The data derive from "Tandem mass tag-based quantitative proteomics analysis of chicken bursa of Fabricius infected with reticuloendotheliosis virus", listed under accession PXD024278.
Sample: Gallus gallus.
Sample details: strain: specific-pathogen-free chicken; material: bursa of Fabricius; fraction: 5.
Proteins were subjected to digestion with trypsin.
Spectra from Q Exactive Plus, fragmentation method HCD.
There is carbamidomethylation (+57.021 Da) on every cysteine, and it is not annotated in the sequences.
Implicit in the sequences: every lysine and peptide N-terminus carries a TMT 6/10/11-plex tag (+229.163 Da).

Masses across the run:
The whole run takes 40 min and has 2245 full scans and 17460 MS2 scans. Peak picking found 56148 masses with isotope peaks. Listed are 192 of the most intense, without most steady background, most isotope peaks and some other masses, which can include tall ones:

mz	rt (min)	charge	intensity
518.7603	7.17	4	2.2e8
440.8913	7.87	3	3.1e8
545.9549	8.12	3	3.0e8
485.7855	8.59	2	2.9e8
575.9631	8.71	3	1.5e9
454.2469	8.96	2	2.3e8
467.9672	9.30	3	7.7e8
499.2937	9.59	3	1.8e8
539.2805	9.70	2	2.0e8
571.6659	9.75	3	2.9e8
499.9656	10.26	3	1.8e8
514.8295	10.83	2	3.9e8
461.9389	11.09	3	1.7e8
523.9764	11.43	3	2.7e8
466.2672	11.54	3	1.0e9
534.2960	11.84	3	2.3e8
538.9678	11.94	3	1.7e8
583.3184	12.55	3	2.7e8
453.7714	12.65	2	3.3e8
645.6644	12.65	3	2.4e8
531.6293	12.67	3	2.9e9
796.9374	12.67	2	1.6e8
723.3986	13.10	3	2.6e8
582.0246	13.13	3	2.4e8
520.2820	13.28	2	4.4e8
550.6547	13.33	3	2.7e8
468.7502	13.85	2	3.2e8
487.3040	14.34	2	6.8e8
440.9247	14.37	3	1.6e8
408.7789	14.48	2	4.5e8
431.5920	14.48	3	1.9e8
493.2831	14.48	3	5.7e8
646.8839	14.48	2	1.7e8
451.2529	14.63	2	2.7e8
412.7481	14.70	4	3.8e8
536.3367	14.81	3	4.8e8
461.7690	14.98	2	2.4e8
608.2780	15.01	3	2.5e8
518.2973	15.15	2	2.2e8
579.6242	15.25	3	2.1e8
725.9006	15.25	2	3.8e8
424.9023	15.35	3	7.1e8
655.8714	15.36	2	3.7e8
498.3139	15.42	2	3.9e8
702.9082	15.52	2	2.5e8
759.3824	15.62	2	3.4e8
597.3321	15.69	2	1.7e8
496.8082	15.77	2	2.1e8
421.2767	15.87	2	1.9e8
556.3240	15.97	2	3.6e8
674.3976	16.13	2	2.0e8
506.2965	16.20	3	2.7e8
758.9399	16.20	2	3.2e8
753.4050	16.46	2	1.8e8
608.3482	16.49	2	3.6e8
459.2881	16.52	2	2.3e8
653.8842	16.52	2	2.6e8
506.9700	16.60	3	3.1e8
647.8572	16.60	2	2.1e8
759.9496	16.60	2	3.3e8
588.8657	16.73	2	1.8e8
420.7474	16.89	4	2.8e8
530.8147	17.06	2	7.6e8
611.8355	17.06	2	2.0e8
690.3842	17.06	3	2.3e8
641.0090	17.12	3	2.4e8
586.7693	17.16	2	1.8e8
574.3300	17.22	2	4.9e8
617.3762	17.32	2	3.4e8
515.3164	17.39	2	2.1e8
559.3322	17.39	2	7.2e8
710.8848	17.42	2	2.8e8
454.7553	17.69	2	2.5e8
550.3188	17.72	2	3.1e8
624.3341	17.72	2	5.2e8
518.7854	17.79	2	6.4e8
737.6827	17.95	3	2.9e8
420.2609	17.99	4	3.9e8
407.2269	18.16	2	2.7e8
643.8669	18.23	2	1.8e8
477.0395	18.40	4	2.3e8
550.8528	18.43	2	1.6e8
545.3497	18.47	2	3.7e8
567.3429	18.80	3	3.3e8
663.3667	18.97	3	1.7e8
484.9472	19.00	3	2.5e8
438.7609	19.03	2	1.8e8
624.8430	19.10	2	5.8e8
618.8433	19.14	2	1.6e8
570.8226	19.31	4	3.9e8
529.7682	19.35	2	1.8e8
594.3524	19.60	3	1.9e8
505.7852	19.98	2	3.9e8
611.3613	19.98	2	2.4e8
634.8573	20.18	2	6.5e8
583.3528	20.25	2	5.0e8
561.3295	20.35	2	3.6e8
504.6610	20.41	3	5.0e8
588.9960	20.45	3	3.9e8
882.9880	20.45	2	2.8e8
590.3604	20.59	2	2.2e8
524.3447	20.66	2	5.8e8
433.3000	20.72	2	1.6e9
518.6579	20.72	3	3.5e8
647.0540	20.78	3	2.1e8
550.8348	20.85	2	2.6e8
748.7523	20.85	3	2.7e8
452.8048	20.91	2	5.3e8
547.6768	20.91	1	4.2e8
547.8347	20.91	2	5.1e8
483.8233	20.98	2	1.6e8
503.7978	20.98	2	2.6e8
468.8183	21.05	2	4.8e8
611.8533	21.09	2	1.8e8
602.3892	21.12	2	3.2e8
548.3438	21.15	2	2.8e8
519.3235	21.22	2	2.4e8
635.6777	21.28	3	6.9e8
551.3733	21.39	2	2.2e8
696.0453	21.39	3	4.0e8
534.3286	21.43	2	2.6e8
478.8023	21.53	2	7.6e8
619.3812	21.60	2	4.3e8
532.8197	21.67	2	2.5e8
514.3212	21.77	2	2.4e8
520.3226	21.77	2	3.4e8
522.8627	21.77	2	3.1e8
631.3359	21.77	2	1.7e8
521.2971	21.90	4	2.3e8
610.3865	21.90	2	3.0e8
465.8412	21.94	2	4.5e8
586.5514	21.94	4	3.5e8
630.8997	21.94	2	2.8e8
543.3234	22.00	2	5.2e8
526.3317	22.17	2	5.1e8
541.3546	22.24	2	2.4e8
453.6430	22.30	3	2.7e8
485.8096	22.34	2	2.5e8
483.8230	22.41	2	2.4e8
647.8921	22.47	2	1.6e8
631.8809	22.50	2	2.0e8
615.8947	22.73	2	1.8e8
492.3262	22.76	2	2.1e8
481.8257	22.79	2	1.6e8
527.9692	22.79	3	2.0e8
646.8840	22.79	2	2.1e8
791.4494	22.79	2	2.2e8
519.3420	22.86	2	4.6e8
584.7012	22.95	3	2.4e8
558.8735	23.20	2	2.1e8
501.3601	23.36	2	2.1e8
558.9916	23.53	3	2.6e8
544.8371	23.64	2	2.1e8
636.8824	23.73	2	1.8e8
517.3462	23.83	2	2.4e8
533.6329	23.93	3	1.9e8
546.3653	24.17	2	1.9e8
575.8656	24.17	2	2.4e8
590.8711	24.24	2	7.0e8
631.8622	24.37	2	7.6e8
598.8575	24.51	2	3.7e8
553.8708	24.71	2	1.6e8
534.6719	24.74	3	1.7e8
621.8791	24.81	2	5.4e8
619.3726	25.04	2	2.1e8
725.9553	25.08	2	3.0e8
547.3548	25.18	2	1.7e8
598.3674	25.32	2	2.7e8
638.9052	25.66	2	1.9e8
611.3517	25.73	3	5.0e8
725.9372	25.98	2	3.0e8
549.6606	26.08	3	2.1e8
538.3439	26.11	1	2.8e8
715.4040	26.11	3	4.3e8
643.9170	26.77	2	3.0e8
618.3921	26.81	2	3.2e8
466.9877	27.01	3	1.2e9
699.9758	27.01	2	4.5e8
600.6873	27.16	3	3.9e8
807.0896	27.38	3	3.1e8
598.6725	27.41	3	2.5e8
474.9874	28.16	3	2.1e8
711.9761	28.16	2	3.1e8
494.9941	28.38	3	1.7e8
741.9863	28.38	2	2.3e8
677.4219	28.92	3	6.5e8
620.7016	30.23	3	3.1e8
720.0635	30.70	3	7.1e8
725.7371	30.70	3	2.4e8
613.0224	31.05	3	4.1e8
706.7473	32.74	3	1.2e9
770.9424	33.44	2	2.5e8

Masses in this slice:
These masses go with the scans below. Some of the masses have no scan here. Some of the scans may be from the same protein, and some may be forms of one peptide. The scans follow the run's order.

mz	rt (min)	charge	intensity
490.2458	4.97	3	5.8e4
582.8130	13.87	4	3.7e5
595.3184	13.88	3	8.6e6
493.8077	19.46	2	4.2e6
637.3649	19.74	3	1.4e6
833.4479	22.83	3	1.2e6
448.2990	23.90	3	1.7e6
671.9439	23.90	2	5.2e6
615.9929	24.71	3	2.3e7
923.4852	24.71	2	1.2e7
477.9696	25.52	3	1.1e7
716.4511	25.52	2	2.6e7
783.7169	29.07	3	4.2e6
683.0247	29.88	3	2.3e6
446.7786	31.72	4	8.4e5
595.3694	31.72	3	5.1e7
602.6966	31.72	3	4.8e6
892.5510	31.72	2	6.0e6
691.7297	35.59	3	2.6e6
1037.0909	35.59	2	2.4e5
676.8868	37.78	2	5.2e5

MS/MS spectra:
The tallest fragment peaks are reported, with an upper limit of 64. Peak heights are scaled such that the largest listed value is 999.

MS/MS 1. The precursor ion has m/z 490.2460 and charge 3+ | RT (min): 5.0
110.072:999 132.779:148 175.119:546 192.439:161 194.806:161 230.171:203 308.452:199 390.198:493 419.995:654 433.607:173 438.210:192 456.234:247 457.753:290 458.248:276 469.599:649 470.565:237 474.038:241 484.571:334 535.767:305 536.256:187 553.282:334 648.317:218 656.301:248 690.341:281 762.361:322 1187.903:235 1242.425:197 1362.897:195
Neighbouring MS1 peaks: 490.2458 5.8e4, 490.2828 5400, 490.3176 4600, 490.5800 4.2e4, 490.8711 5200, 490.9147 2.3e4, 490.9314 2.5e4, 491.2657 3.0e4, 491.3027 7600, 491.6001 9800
Fragment ions: 175.119 y(1) +R, 456.234 y(4) +GHS, 553.282 y(5) +P, 690.341 y(6) +H, 390.198 b(4)^2+, 535.767 b(7)^2+ +HPG, 536.256 y(5)-17, 762.361 b(4)-17, 484.571 precursor-17^3+, 110.072 imm H, 230.171 whole tag
Candidate: YDRDHPGHSR
Est. probability: 0.90
From: Cyclin-L1 (CCNL1, Q5ZJP9)

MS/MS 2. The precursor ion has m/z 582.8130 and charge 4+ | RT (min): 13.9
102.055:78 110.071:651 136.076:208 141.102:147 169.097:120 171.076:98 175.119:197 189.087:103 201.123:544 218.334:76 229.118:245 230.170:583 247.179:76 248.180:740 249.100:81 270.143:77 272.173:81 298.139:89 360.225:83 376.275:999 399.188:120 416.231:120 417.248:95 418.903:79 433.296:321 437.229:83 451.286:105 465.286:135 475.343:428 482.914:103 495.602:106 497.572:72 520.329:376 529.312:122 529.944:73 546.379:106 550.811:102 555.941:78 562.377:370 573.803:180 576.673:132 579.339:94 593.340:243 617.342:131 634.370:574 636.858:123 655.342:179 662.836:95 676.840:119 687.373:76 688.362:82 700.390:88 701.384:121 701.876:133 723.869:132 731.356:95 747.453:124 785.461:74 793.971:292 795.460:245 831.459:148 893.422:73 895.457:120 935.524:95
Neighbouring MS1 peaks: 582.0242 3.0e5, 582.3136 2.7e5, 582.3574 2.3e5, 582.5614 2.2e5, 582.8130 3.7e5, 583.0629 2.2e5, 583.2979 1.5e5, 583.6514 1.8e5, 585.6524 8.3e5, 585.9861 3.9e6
Fragment ions: no ion series assigned
Candidate: no reliable match

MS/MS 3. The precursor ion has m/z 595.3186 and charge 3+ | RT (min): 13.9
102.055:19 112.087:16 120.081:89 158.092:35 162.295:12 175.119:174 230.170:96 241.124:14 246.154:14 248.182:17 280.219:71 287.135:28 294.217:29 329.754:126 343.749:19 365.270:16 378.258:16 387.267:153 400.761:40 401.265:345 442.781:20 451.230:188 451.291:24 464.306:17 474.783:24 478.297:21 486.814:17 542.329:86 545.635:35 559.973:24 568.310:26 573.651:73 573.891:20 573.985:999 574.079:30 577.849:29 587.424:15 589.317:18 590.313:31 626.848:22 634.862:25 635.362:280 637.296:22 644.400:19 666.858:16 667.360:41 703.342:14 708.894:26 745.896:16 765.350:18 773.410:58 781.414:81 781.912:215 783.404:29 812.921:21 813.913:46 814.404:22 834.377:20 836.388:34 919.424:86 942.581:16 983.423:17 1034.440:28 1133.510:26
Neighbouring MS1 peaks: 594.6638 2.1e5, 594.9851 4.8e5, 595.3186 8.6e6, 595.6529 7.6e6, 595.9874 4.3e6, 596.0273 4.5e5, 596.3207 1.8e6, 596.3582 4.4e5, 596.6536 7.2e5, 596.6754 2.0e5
Fragment ions: 175.119 y(1) +R, 451.230 y(3) +FE, 637.296 y(5) +AD, 765.350 y(6) +Q, 836.388 y(7) +A, 983.423 y(8) +M[+15.9949], 587.424 b(1) +K, 294.217 b(1)^2+, 343.749 b(2)^2+ +V, 401.265 b(3)^2+ +D, 474.783 b(4)^2+ +M[+15.9949], 667.360 b(8)^2+, 158.092 y(1)-17, 287.135 y(2)-17, 919.424 y(8)-64, 573.985 precursor-64^3+, 589.317 precursor-18^3+, 102.055 imm E, 112.087 imm R-17, 120.081 imm F, 230.170 whole tag
Candidate: KVDM[+15.9949]AQADFER
Est. probability: 0.99
From: Protein transport protein Sec31A (SEC31A, Q5F3X8)

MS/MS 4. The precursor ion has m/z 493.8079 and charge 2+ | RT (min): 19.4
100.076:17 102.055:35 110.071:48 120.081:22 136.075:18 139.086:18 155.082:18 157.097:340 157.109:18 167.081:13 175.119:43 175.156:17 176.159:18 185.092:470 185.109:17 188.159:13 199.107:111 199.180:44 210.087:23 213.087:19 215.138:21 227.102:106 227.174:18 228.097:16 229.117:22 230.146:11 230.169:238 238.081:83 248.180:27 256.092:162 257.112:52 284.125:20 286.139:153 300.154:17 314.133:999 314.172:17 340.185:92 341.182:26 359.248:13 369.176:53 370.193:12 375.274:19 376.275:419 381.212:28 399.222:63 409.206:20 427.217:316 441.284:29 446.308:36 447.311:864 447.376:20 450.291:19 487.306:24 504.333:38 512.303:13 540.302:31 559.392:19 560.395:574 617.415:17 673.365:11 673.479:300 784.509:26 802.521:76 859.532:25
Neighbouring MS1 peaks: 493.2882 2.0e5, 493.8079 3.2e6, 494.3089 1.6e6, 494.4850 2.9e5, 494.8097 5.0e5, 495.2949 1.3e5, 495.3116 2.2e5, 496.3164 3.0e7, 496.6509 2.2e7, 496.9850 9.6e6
Fragment ions: no ion series assigned
Candidate: no confident match

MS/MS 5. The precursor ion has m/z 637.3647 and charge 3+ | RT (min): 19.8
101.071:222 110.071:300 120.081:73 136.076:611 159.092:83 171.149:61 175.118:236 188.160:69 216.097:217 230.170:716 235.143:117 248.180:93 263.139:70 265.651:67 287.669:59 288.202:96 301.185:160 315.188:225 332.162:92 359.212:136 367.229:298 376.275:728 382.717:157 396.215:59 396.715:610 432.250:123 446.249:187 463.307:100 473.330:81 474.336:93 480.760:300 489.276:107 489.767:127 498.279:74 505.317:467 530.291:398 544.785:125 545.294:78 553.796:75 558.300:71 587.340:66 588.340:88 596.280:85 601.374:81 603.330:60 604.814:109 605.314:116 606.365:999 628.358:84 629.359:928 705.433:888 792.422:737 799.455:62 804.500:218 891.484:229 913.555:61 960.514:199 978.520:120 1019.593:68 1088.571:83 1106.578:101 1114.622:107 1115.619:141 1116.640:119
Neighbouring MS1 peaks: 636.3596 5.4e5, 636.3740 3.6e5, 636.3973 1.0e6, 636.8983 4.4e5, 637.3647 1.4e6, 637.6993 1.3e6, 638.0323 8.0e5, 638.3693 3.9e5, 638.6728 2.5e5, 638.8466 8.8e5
Fragment ions: 376.275 y(1) +K, 505.317 y(2) +E, 606.365 y(3) +T, 705.433 y(4) +V, 804.500 y(5) +V, 1019.593 y(7) +SQ, 367.229 b(1) +H, 530.291 b(2) +Y, 265.651 b(2)^2+, 629.359 b(3) +V, 792.422 b(4) +Y, 396.715 b(4)^2+, 891.484 b(5) +V, 446.249 b(5)^2+, 978.520 b(6) +S, 489.767 b(6)^2+, 1106.578 b(7) +Q, 553.796 b(7)^2+, 603.330 b(8)^2+ +V, 960.514 b(6)-18, 480.760 b(6)-18^2+, 1088.571 b(7)-18, 544.785 b(7)-18^2+, 216.097 internal-SQ, 235.143 internal-YV-28, 263.139 internal-YV, 101.071 imm Q, 110.071 imm H, 136.076 imm Y, 230.170 whole tag
Candidate: HYVYVSQVVTEK
Est. probability: 0.99
From: Protein transport protein Sec31A (SEC31A, Q5F3X8)

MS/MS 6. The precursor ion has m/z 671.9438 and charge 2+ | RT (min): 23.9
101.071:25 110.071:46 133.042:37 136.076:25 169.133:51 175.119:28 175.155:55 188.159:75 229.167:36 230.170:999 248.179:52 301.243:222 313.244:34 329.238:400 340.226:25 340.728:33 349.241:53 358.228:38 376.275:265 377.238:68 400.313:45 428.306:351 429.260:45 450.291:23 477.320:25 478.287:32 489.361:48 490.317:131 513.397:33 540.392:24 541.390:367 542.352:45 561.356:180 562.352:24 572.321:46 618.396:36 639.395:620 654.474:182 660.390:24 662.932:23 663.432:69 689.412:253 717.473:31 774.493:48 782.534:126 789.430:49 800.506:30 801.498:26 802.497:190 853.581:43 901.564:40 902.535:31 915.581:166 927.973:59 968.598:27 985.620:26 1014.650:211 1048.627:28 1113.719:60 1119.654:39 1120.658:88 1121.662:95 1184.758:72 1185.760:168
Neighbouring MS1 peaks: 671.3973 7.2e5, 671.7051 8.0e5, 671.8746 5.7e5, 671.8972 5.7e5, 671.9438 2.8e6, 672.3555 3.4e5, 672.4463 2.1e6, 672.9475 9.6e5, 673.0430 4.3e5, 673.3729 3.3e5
Fragment ions: 376.275 y(1) +K, 490.317 y(2) +N, 561.356 y(3) +A, 689.412 y(4) +Q, 802.497 y(5) +I, 915.581 y(6) +L, 1014.650 y(7) +V, 329.238 b(1) +V, 428.306 b(2) +V, 541.390 b(3) +L, 654.474 b(4) +I, 782.534 b(5) +Q, 301.243 a(1), 400.313 a(2), 513.397 a(3), 662.932 precursor-18^2+, 663.432 precursor-17^2+, 101.071 imm Q, 230.170 whole tag
Candidate: VVLIQANK
Est. probability: 0.99
From: Protein transport protein Sec31A (SEC31A, Q5F3X8)

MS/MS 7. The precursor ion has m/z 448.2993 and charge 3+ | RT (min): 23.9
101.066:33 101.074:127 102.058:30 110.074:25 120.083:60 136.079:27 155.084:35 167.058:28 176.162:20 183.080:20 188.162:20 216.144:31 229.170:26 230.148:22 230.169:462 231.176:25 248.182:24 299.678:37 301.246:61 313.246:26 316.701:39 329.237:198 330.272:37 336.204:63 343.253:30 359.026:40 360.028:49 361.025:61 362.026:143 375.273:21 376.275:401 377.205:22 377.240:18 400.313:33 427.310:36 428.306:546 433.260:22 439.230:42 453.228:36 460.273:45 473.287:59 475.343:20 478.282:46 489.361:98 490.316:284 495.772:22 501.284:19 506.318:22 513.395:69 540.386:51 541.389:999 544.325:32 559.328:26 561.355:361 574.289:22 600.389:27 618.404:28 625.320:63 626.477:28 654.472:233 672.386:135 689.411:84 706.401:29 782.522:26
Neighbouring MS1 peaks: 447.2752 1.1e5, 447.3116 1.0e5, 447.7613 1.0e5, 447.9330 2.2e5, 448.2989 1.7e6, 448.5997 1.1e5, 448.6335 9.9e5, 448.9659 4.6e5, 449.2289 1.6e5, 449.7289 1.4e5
Same neutral mass as scan 6, in a different charge state and at about the same time. Recurring here: that scan's b(1), b(2), b(3), b(4), y(1), y(2), y(3) and y(4).
Fragment ions: 376.275 y(1) +K, 490.316 y(2) +N, 561.355 y(3) +A, 689.411 y(4) +Q, 329.237 b(1) +V, 428.306 b(2) +V, 541.389 b(3) +L, 654.472 b(4) +I, 473.287 y(2)-17, 544.325 y(3)-17, 672.386 y(4)-17, 400.313 a(2), 513.395 a(3), 626.477 a(4), 230.169 whole tag
Candidate: VVLIQANK
Est. probability: 0.99
From: Protein transport protein Sec31A (SEC31A, Q5F3X8)

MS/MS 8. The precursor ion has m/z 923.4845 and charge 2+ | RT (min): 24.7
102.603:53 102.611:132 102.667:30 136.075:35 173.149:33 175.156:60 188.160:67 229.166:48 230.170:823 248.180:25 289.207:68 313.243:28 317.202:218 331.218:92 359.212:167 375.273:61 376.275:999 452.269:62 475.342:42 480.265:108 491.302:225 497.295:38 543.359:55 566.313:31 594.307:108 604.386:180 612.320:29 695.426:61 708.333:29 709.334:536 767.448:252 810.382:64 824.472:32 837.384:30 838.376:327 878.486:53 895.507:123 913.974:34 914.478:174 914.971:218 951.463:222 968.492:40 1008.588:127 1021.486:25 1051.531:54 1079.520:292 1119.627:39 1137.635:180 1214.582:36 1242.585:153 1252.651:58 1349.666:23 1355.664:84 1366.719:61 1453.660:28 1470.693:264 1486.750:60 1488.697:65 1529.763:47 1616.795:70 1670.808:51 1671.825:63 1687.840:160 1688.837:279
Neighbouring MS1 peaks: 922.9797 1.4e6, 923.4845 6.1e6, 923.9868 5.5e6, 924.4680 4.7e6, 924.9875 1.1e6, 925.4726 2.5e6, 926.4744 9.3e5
Fragment ions: 376.275 y(1) +K, 491.302 y(2) +D, 604.386 y(3) +L, 767.448 y(4) +Y, 895.507 y(5) +Q, 1008.588 y(6) +L, 1137.635 y(7) +E, 1252.651 y(8) +D, 1529.763 y(10) +YN, 317.202 b(1) +S, 480.265 b(2) +Y, 594.307 b(3) +N, 709.334 b(4) +D, 838.376 b(5) +E, 951.463 b(6) +L, 1079.520 b(7) +Q, 1242.585 b(8) +Y, 1355.664 b(9) +L, 1470.693 b(10) +D, 878.486 y(5)-17, 1119.627 y(7)-18, 1349.666 y(9)-17, 1453.660 b(10)-17, 289.207 a(1), 452.269 a(2), 566.313 a(3), 810.382 a(5), 1051.531 a(7), 1214.582 a(8), 914.478 precursor-18^2+, 914.971 precursor-17^2+, 136.075 imm Y, 230.170 whole tag
Candidate: SYNDELQYLDK
Est. probability: 0.99
From: RNA-splicing ligase RtcB homolog (RTCB, F1NYI3)

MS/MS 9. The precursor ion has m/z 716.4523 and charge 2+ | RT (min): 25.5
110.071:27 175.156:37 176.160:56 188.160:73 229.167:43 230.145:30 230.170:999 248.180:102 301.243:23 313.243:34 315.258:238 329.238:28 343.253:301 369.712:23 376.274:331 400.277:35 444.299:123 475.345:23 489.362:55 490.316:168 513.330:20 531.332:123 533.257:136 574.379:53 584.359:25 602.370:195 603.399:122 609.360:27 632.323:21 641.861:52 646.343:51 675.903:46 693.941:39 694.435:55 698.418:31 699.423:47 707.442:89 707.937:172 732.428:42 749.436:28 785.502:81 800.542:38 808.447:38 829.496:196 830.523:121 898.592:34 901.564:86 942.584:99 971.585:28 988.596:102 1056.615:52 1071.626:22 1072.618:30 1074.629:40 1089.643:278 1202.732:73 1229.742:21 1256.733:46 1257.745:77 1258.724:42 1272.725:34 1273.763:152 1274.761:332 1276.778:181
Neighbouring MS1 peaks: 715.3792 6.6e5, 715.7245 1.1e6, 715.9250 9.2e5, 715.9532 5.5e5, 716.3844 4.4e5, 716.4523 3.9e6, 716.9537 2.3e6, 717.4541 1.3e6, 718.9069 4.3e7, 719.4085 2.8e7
Fragment ions: 376.274 y(1) +K, 490.316 y(2) +N, 603.399 y(3) +L, 830.523 y(5) +LN, 901.564 y(6) +A, 988.596 y(7) +S, 1089.643 y(8) +T, 343.253 b(1) +I, 444.299 b(2) +T, 531.332 b(3) +S, 602.370 b(4) +A, 829.496 b(6) +LN, 942.584 b(7) +L, 1056.615 b(8) +N, 1071.626 y(8)-18, 1072.618 y(8)-17, 584.359 b(4)-18, 315.258 a(1), 707.442 precursor-18^2+, 707.937 precursor-17^2+, 230.170 whole tag
Candidate: ITSALNLNK
Est. probability: 0.99
From: Protein transport protein Sec31A (SEC31A, Q5F3X8)

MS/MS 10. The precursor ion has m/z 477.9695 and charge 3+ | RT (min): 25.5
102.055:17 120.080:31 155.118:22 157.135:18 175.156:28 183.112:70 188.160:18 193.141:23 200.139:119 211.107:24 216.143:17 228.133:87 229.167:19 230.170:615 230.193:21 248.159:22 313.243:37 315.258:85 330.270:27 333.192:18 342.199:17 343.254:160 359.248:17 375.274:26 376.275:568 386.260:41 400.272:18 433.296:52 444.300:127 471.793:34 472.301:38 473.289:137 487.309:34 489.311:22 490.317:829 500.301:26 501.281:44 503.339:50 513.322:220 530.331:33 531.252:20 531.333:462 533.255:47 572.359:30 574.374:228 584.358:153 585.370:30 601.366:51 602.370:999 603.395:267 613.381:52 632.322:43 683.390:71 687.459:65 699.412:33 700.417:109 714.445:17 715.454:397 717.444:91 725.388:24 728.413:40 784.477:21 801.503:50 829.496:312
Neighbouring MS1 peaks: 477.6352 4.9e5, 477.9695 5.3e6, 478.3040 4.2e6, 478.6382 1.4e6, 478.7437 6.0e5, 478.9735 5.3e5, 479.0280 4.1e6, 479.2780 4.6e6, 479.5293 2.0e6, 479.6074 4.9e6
Same neutral mass as scan 9, at another charge and at about the same time. The peaks in common include that scan's b(1), b(2), b(3), b(4), b(6), y(1), y(2) and y(3).
Fragment ions: 376.275 y(1) +K, 490.317 y(2) +N, 603.395 y(3) +L, 717.444 y(4) +N, 343.254 b(1) +I, 444.300 b(2) +T, 531.333 b(3) +S, 602.370 b(4) +A, 715.454 b(5) +L, 829.496 b(6) +N, 359.248 y(1)-17, 473.289 y(2)-17, 700.417 y(4)-17, 513.322 b(3)-18, 584.358 b(4)-18, 315.258 a(1), 503.339 a(3), 574.374 a(4), 687.459 a(5), 801.503 a(6), 200.139 internal-LN-28, 228.133 internal-LN, 230.170 whole tag
Candidate: ITSALNLNK
Est. probability: 0.99
From: Protein transport protein Sec31A (SEC31A, Q5F3X8)

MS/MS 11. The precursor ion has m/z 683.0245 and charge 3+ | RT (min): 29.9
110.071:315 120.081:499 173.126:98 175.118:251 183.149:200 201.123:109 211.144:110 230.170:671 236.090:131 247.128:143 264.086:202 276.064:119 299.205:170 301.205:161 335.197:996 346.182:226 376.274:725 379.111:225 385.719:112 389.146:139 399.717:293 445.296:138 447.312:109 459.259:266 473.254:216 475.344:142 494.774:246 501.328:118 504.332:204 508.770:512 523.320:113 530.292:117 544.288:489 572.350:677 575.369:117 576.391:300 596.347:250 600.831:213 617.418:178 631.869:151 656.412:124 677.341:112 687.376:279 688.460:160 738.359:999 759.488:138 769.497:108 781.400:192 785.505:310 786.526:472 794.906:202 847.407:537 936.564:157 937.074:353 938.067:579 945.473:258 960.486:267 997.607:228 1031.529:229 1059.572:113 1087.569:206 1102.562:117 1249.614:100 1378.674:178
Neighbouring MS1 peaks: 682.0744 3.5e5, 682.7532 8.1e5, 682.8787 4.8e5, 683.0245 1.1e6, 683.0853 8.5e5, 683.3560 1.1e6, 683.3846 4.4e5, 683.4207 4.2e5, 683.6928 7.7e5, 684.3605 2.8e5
Fragment ions: 175.118 y(1) +R, 346.182 y(3) +GN, 572.350 y(5) +LL, 687.376 y(6) +D, 847.407 y(7) +C, 960.486 y(8) +L, 1031.529 y(9) +A, 1102.562 y(10) +A, 1378.674 y(12) +EF, 301.205 b(1) +A, 335.197 b(4)^2+ +RPD, 399.717 b(5)^2+ +E, 473.254 b(6)^2+ +F, 508.770 b(7)^2+ +A, 1087.569 b(8) +A, 544.288 b(8)^2+, 600.831 b(9)^2+ +L, 738.359 b(11)^2+ +CD, 794.906 b(12)^2+ +L, 781.400 b(5)-17, 1059.572 a(8), 677.341 precursor-17^3+, 276.064 internal-CD, 389.146 internal-LCD, 120.081 imm F, 230.170 whole tag
Candidate: ARPDEFAALCDLLGNR
Est. probability: 0.99
From: Protein transport protein Sec31A (SEC31A, Q5F3X8)

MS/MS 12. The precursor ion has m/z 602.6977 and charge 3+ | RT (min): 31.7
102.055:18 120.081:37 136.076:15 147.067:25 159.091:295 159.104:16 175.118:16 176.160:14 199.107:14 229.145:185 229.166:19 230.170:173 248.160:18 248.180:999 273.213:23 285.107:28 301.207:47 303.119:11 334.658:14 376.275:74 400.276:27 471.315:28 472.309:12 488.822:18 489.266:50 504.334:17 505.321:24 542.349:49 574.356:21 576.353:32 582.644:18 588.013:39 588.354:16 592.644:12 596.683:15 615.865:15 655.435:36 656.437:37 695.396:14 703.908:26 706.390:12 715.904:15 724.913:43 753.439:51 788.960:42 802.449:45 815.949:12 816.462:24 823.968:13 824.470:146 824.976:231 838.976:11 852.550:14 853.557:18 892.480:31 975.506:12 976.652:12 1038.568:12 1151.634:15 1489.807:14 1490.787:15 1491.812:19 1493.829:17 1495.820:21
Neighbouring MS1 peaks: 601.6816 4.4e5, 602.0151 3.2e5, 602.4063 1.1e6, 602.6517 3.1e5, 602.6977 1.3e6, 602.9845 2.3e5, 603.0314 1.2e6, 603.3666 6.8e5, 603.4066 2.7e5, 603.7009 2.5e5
Fragment ions: 376.275 y(1) +K, 505.321 y(2) +E, 576.353 y(3) +A, 1038.568 y(7), 1151.634 y(8) +L, 703.908 y(11)^2+ +AAL, 753.439 y(12)^2+ +V, 301.207 b(1) +A, 400.276 b(2) +V, 471.315 b(3) +A, 542.349 b(4) +A, 655.435 b(5) +L, 695.396 y(11)-17^2+, 273.213 a(1), 102.055 imm E, 230.170 whole tag
Candidate: AVAALLTIPEAEK with a sodium ion in place of a proton (+21.982 Da); the site is not settled
Est. probability: 0.40
From: Cullin associated and neddylation dissociated 1 (CAND1, F1NHL2), if the peptide is right

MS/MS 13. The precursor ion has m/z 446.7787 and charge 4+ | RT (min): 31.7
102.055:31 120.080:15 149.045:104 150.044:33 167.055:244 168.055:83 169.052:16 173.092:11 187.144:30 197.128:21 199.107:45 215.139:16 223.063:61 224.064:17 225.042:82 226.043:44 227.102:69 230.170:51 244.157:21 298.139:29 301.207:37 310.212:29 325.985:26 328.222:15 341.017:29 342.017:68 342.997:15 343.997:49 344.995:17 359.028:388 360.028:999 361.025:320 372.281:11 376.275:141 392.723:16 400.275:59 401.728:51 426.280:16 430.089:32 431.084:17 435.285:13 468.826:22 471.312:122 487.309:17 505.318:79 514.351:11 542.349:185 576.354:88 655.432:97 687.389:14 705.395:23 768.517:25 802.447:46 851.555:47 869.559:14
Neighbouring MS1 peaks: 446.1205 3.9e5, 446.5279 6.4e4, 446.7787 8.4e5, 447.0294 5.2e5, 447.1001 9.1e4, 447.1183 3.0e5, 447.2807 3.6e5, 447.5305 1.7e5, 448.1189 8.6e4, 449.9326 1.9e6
Fragment ions: 376.275 y(1) +K, 505.318 y(2) +E, 576.354 y(3) +A, 705.395 y(4) +E, 802.447 y(5) +P, 401.728 y(5)^2+, 301.207 b(1) +A, 400.275 b(2) +V, 471.312 b(3) +A, 542.349 b(4) +A, 655.432 b(5) +L, 768.517 b(6) +L, 869.559 b(7) +T, 487.309 y(2)-18, 244.157 y(2)-18^2+, 687.389 y(4)-18, 392.723 y(5)-18^2+, 851.555 b(7)-18, 372.281 a(2), 514.351 a(4), 298.139 internal-PEA, 310.212 internal-LLT-18, 328.222 internal-LLT, 102.055 imm E, 230.170 whole tag
Candidate: AVAALLTIPEAEK
Est. probability: 0.99
From: Cullin associated and neddylation dissociated 1 (CAND1, F1NHL2)

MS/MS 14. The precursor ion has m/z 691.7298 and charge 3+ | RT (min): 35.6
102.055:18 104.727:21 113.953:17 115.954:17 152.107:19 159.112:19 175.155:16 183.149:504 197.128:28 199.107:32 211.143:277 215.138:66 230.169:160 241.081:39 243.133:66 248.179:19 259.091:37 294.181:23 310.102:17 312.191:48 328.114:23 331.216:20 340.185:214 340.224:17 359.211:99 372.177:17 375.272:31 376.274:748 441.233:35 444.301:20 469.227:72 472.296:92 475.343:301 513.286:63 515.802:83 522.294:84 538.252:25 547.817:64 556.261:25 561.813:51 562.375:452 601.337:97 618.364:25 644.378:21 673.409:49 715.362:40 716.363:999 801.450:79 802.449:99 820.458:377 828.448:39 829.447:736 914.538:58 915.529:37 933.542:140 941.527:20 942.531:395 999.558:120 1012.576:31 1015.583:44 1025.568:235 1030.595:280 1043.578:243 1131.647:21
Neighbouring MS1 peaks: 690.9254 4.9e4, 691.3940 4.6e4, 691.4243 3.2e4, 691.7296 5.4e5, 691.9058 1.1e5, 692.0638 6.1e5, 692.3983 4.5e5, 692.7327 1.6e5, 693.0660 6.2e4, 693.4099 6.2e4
Fragment ions: 376.274 y(1) +K, 475.343 y(2) +V, 562.375 y(3) +S, 820.458 y(5) +EE, 933.542 y(6) +L, 1030.595 y(7) +P, 515.802 y(7)^2+, 1131.647 y(8) +T, 801.450 y(12)^2+, 359.211 b(1) +E, 472.296 b(2) +L, 601.337 b(3) +E, 716.363 b(4) +D, 829.447 b(5) +L, 942.531 b(6) +L, 1043.578 b(7) +T, 673.409 y(4)-18, 802.449 y(5)-18, 915.529 y(6)-18, 1012.576 y(7)-18, 1025.568 b(7)-18, 331.216 a(1), 444.301 a(2), 914.538 a(6), 1015.583 a(7), 183.149 internal-PL-28, 197.128 internal-LT-18, 199.107 internal-TP, 211.143 internal-PL, 215.138 internal-LT, 241.081 internal-EE-18, 243.133 internal-LE, 259.091 internal-EE, 294.181 internal-LTP-18, 312.191 internal-LTP, 340.185 internal-PLE, 372.177 internal-LEE, 441.233 internal-TPLE, 469.227 internal-PLEE, 556.261 internal-PLEES, 102.055 imm E, 230.169 whole tag
Candidate: ELEDLLTPLEESVK
Est. probability: 0.99
From: Nuclear pore glycoprotein p62 (NUP62, A0A8V0YP00)

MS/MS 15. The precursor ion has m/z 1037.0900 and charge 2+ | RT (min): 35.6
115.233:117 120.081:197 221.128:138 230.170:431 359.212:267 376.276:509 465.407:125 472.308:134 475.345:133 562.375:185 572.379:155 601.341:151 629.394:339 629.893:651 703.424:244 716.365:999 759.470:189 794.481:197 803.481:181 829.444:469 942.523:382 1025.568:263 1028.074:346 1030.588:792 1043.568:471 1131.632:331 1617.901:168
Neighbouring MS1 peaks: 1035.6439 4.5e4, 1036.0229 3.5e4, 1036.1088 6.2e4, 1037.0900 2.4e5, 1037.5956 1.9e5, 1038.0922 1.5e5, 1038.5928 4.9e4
The same neutral mass as scan 14, in a different charge state and at about the same time. Recurring here: scan 14's b(5), b(6), b(7), y(1), y(2), y(3), y(7) and y(8).
Fragment ions: 376.276 y(1) +K, 475.345 y(2) +V, 562.375 y(3) +S, 1030.588 y(7), 1131.632 y(8) +T, 359.212 b(1) +E, 601.341 b(3) +LE, 716.365 b(4) +D, 829.444 b(5) +L, 942.523 b(6) +L, 1043.568 b(7) +T, 1025.568 b(7)-18, 1028.074 precursor-18^2+, 230.170 whole tag
Candidate: ELEDLLTPLEESVK
Est. probability: 0.99
From: Nuclear pore glycoprotein p62 (NUP62, A0A8V0YP00)

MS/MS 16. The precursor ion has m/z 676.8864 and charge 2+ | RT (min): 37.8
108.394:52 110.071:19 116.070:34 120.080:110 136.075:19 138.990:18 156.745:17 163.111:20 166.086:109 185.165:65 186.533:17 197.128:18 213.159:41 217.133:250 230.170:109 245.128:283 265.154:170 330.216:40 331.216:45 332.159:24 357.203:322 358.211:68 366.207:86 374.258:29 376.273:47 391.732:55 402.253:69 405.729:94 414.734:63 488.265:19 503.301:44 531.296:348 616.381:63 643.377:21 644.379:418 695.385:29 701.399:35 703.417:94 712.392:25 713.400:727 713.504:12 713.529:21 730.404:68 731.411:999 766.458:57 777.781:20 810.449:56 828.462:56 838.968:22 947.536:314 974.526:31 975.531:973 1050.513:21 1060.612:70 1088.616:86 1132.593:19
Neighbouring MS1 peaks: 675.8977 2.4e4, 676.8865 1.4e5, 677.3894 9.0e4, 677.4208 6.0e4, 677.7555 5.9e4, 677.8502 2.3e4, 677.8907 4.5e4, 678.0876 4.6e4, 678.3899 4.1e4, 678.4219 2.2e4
Fragment ions: 166.086 y(1) +F, 265.154 y(2) +V, 331.216 b(1) +T, 402.253 b(2) +A, 531.296 b(3) +E, 644.379 b(4) +L, 731.411 b(5) +S, 828.462 b(6) +P, 975.531 b(7) +F, 1088.616 b(8) +I, 713.400 b(5)-18, 810.449 b(6)-18, 374.258 a(2), 503.301 a(3), 616.381 a(4), 703.417 a(5), 947.536 a(7), 185.165 internal-IV-28, 213.159 internal-IV, 217.133 internal-PF-28, 245.128 internal-PF, 332.159 internal-SPF, 358.211 internal-PFI, 120.080 imm F, 230.170 whole tag
Candidate: TAELSPFIVF
Est. probability: 0.99
From: 55 kDa erythrocyte membrane protein (MPP1, Q5ZJ00)

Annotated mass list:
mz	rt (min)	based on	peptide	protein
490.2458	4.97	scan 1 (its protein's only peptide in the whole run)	YDRDHPGHSR	CCNL1 (rests on one peptide)
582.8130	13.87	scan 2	no label	-
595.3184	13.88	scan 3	KVDM[+15.9949]AQADFER	SEC31A
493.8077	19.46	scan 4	no label	-
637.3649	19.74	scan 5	HYVYVSQVVTEK	SEC31A
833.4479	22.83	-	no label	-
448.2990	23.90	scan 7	VVLIQANK	SEC31A
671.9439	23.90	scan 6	VVLIQANK	SEC31A
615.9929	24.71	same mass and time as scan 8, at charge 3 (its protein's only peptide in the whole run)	SYNDELQYLDK	RTCB (rests on one peptide)
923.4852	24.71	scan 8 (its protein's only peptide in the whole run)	SYNDELQYLDK	RTCB (rests on one peptide)
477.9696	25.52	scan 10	ITSALNLNK	SEC31A
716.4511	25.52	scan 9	ITSALNLNK	SEC31A
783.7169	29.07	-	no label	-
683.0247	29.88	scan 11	ARPDEFAALCDLLGNR	SEC31A
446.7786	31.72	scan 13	AVAALLTIPEAEK	CAND1
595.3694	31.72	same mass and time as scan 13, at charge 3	AVAALLTIPEAEK	CAND1
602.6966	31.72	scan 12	AVAALLTIPEAEK with a sodium ion in place of a proton (+21.982 Da) (unlocalised) (only a guess)	CAND1, if the peptide is right
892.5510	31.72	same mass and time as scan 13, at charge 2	AVAALLTIPEAEK	CAND1
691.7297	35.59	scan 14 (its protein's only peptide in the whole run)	ELEDLLTPLEESVK	NUP62 (rests on one peptide)
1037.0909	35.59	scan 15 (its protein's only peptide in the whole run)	ELEDLLTPLEESVK	NUP62 (rests on one peptide)
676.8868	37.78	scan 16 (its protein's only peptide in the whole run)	TAELSPFIVF	MPP1 (rests on one peptide)

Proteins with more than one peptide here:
- Scans 3, 5, 6, 7, 9, 10 and 11: 5 peptides of Protein transport protein Sec31A (SEC31A, Q5F3X8). These scans cover residues 425-436, 461-471, 504-512, 666-681 and 1217-1224 of its 1227 residues.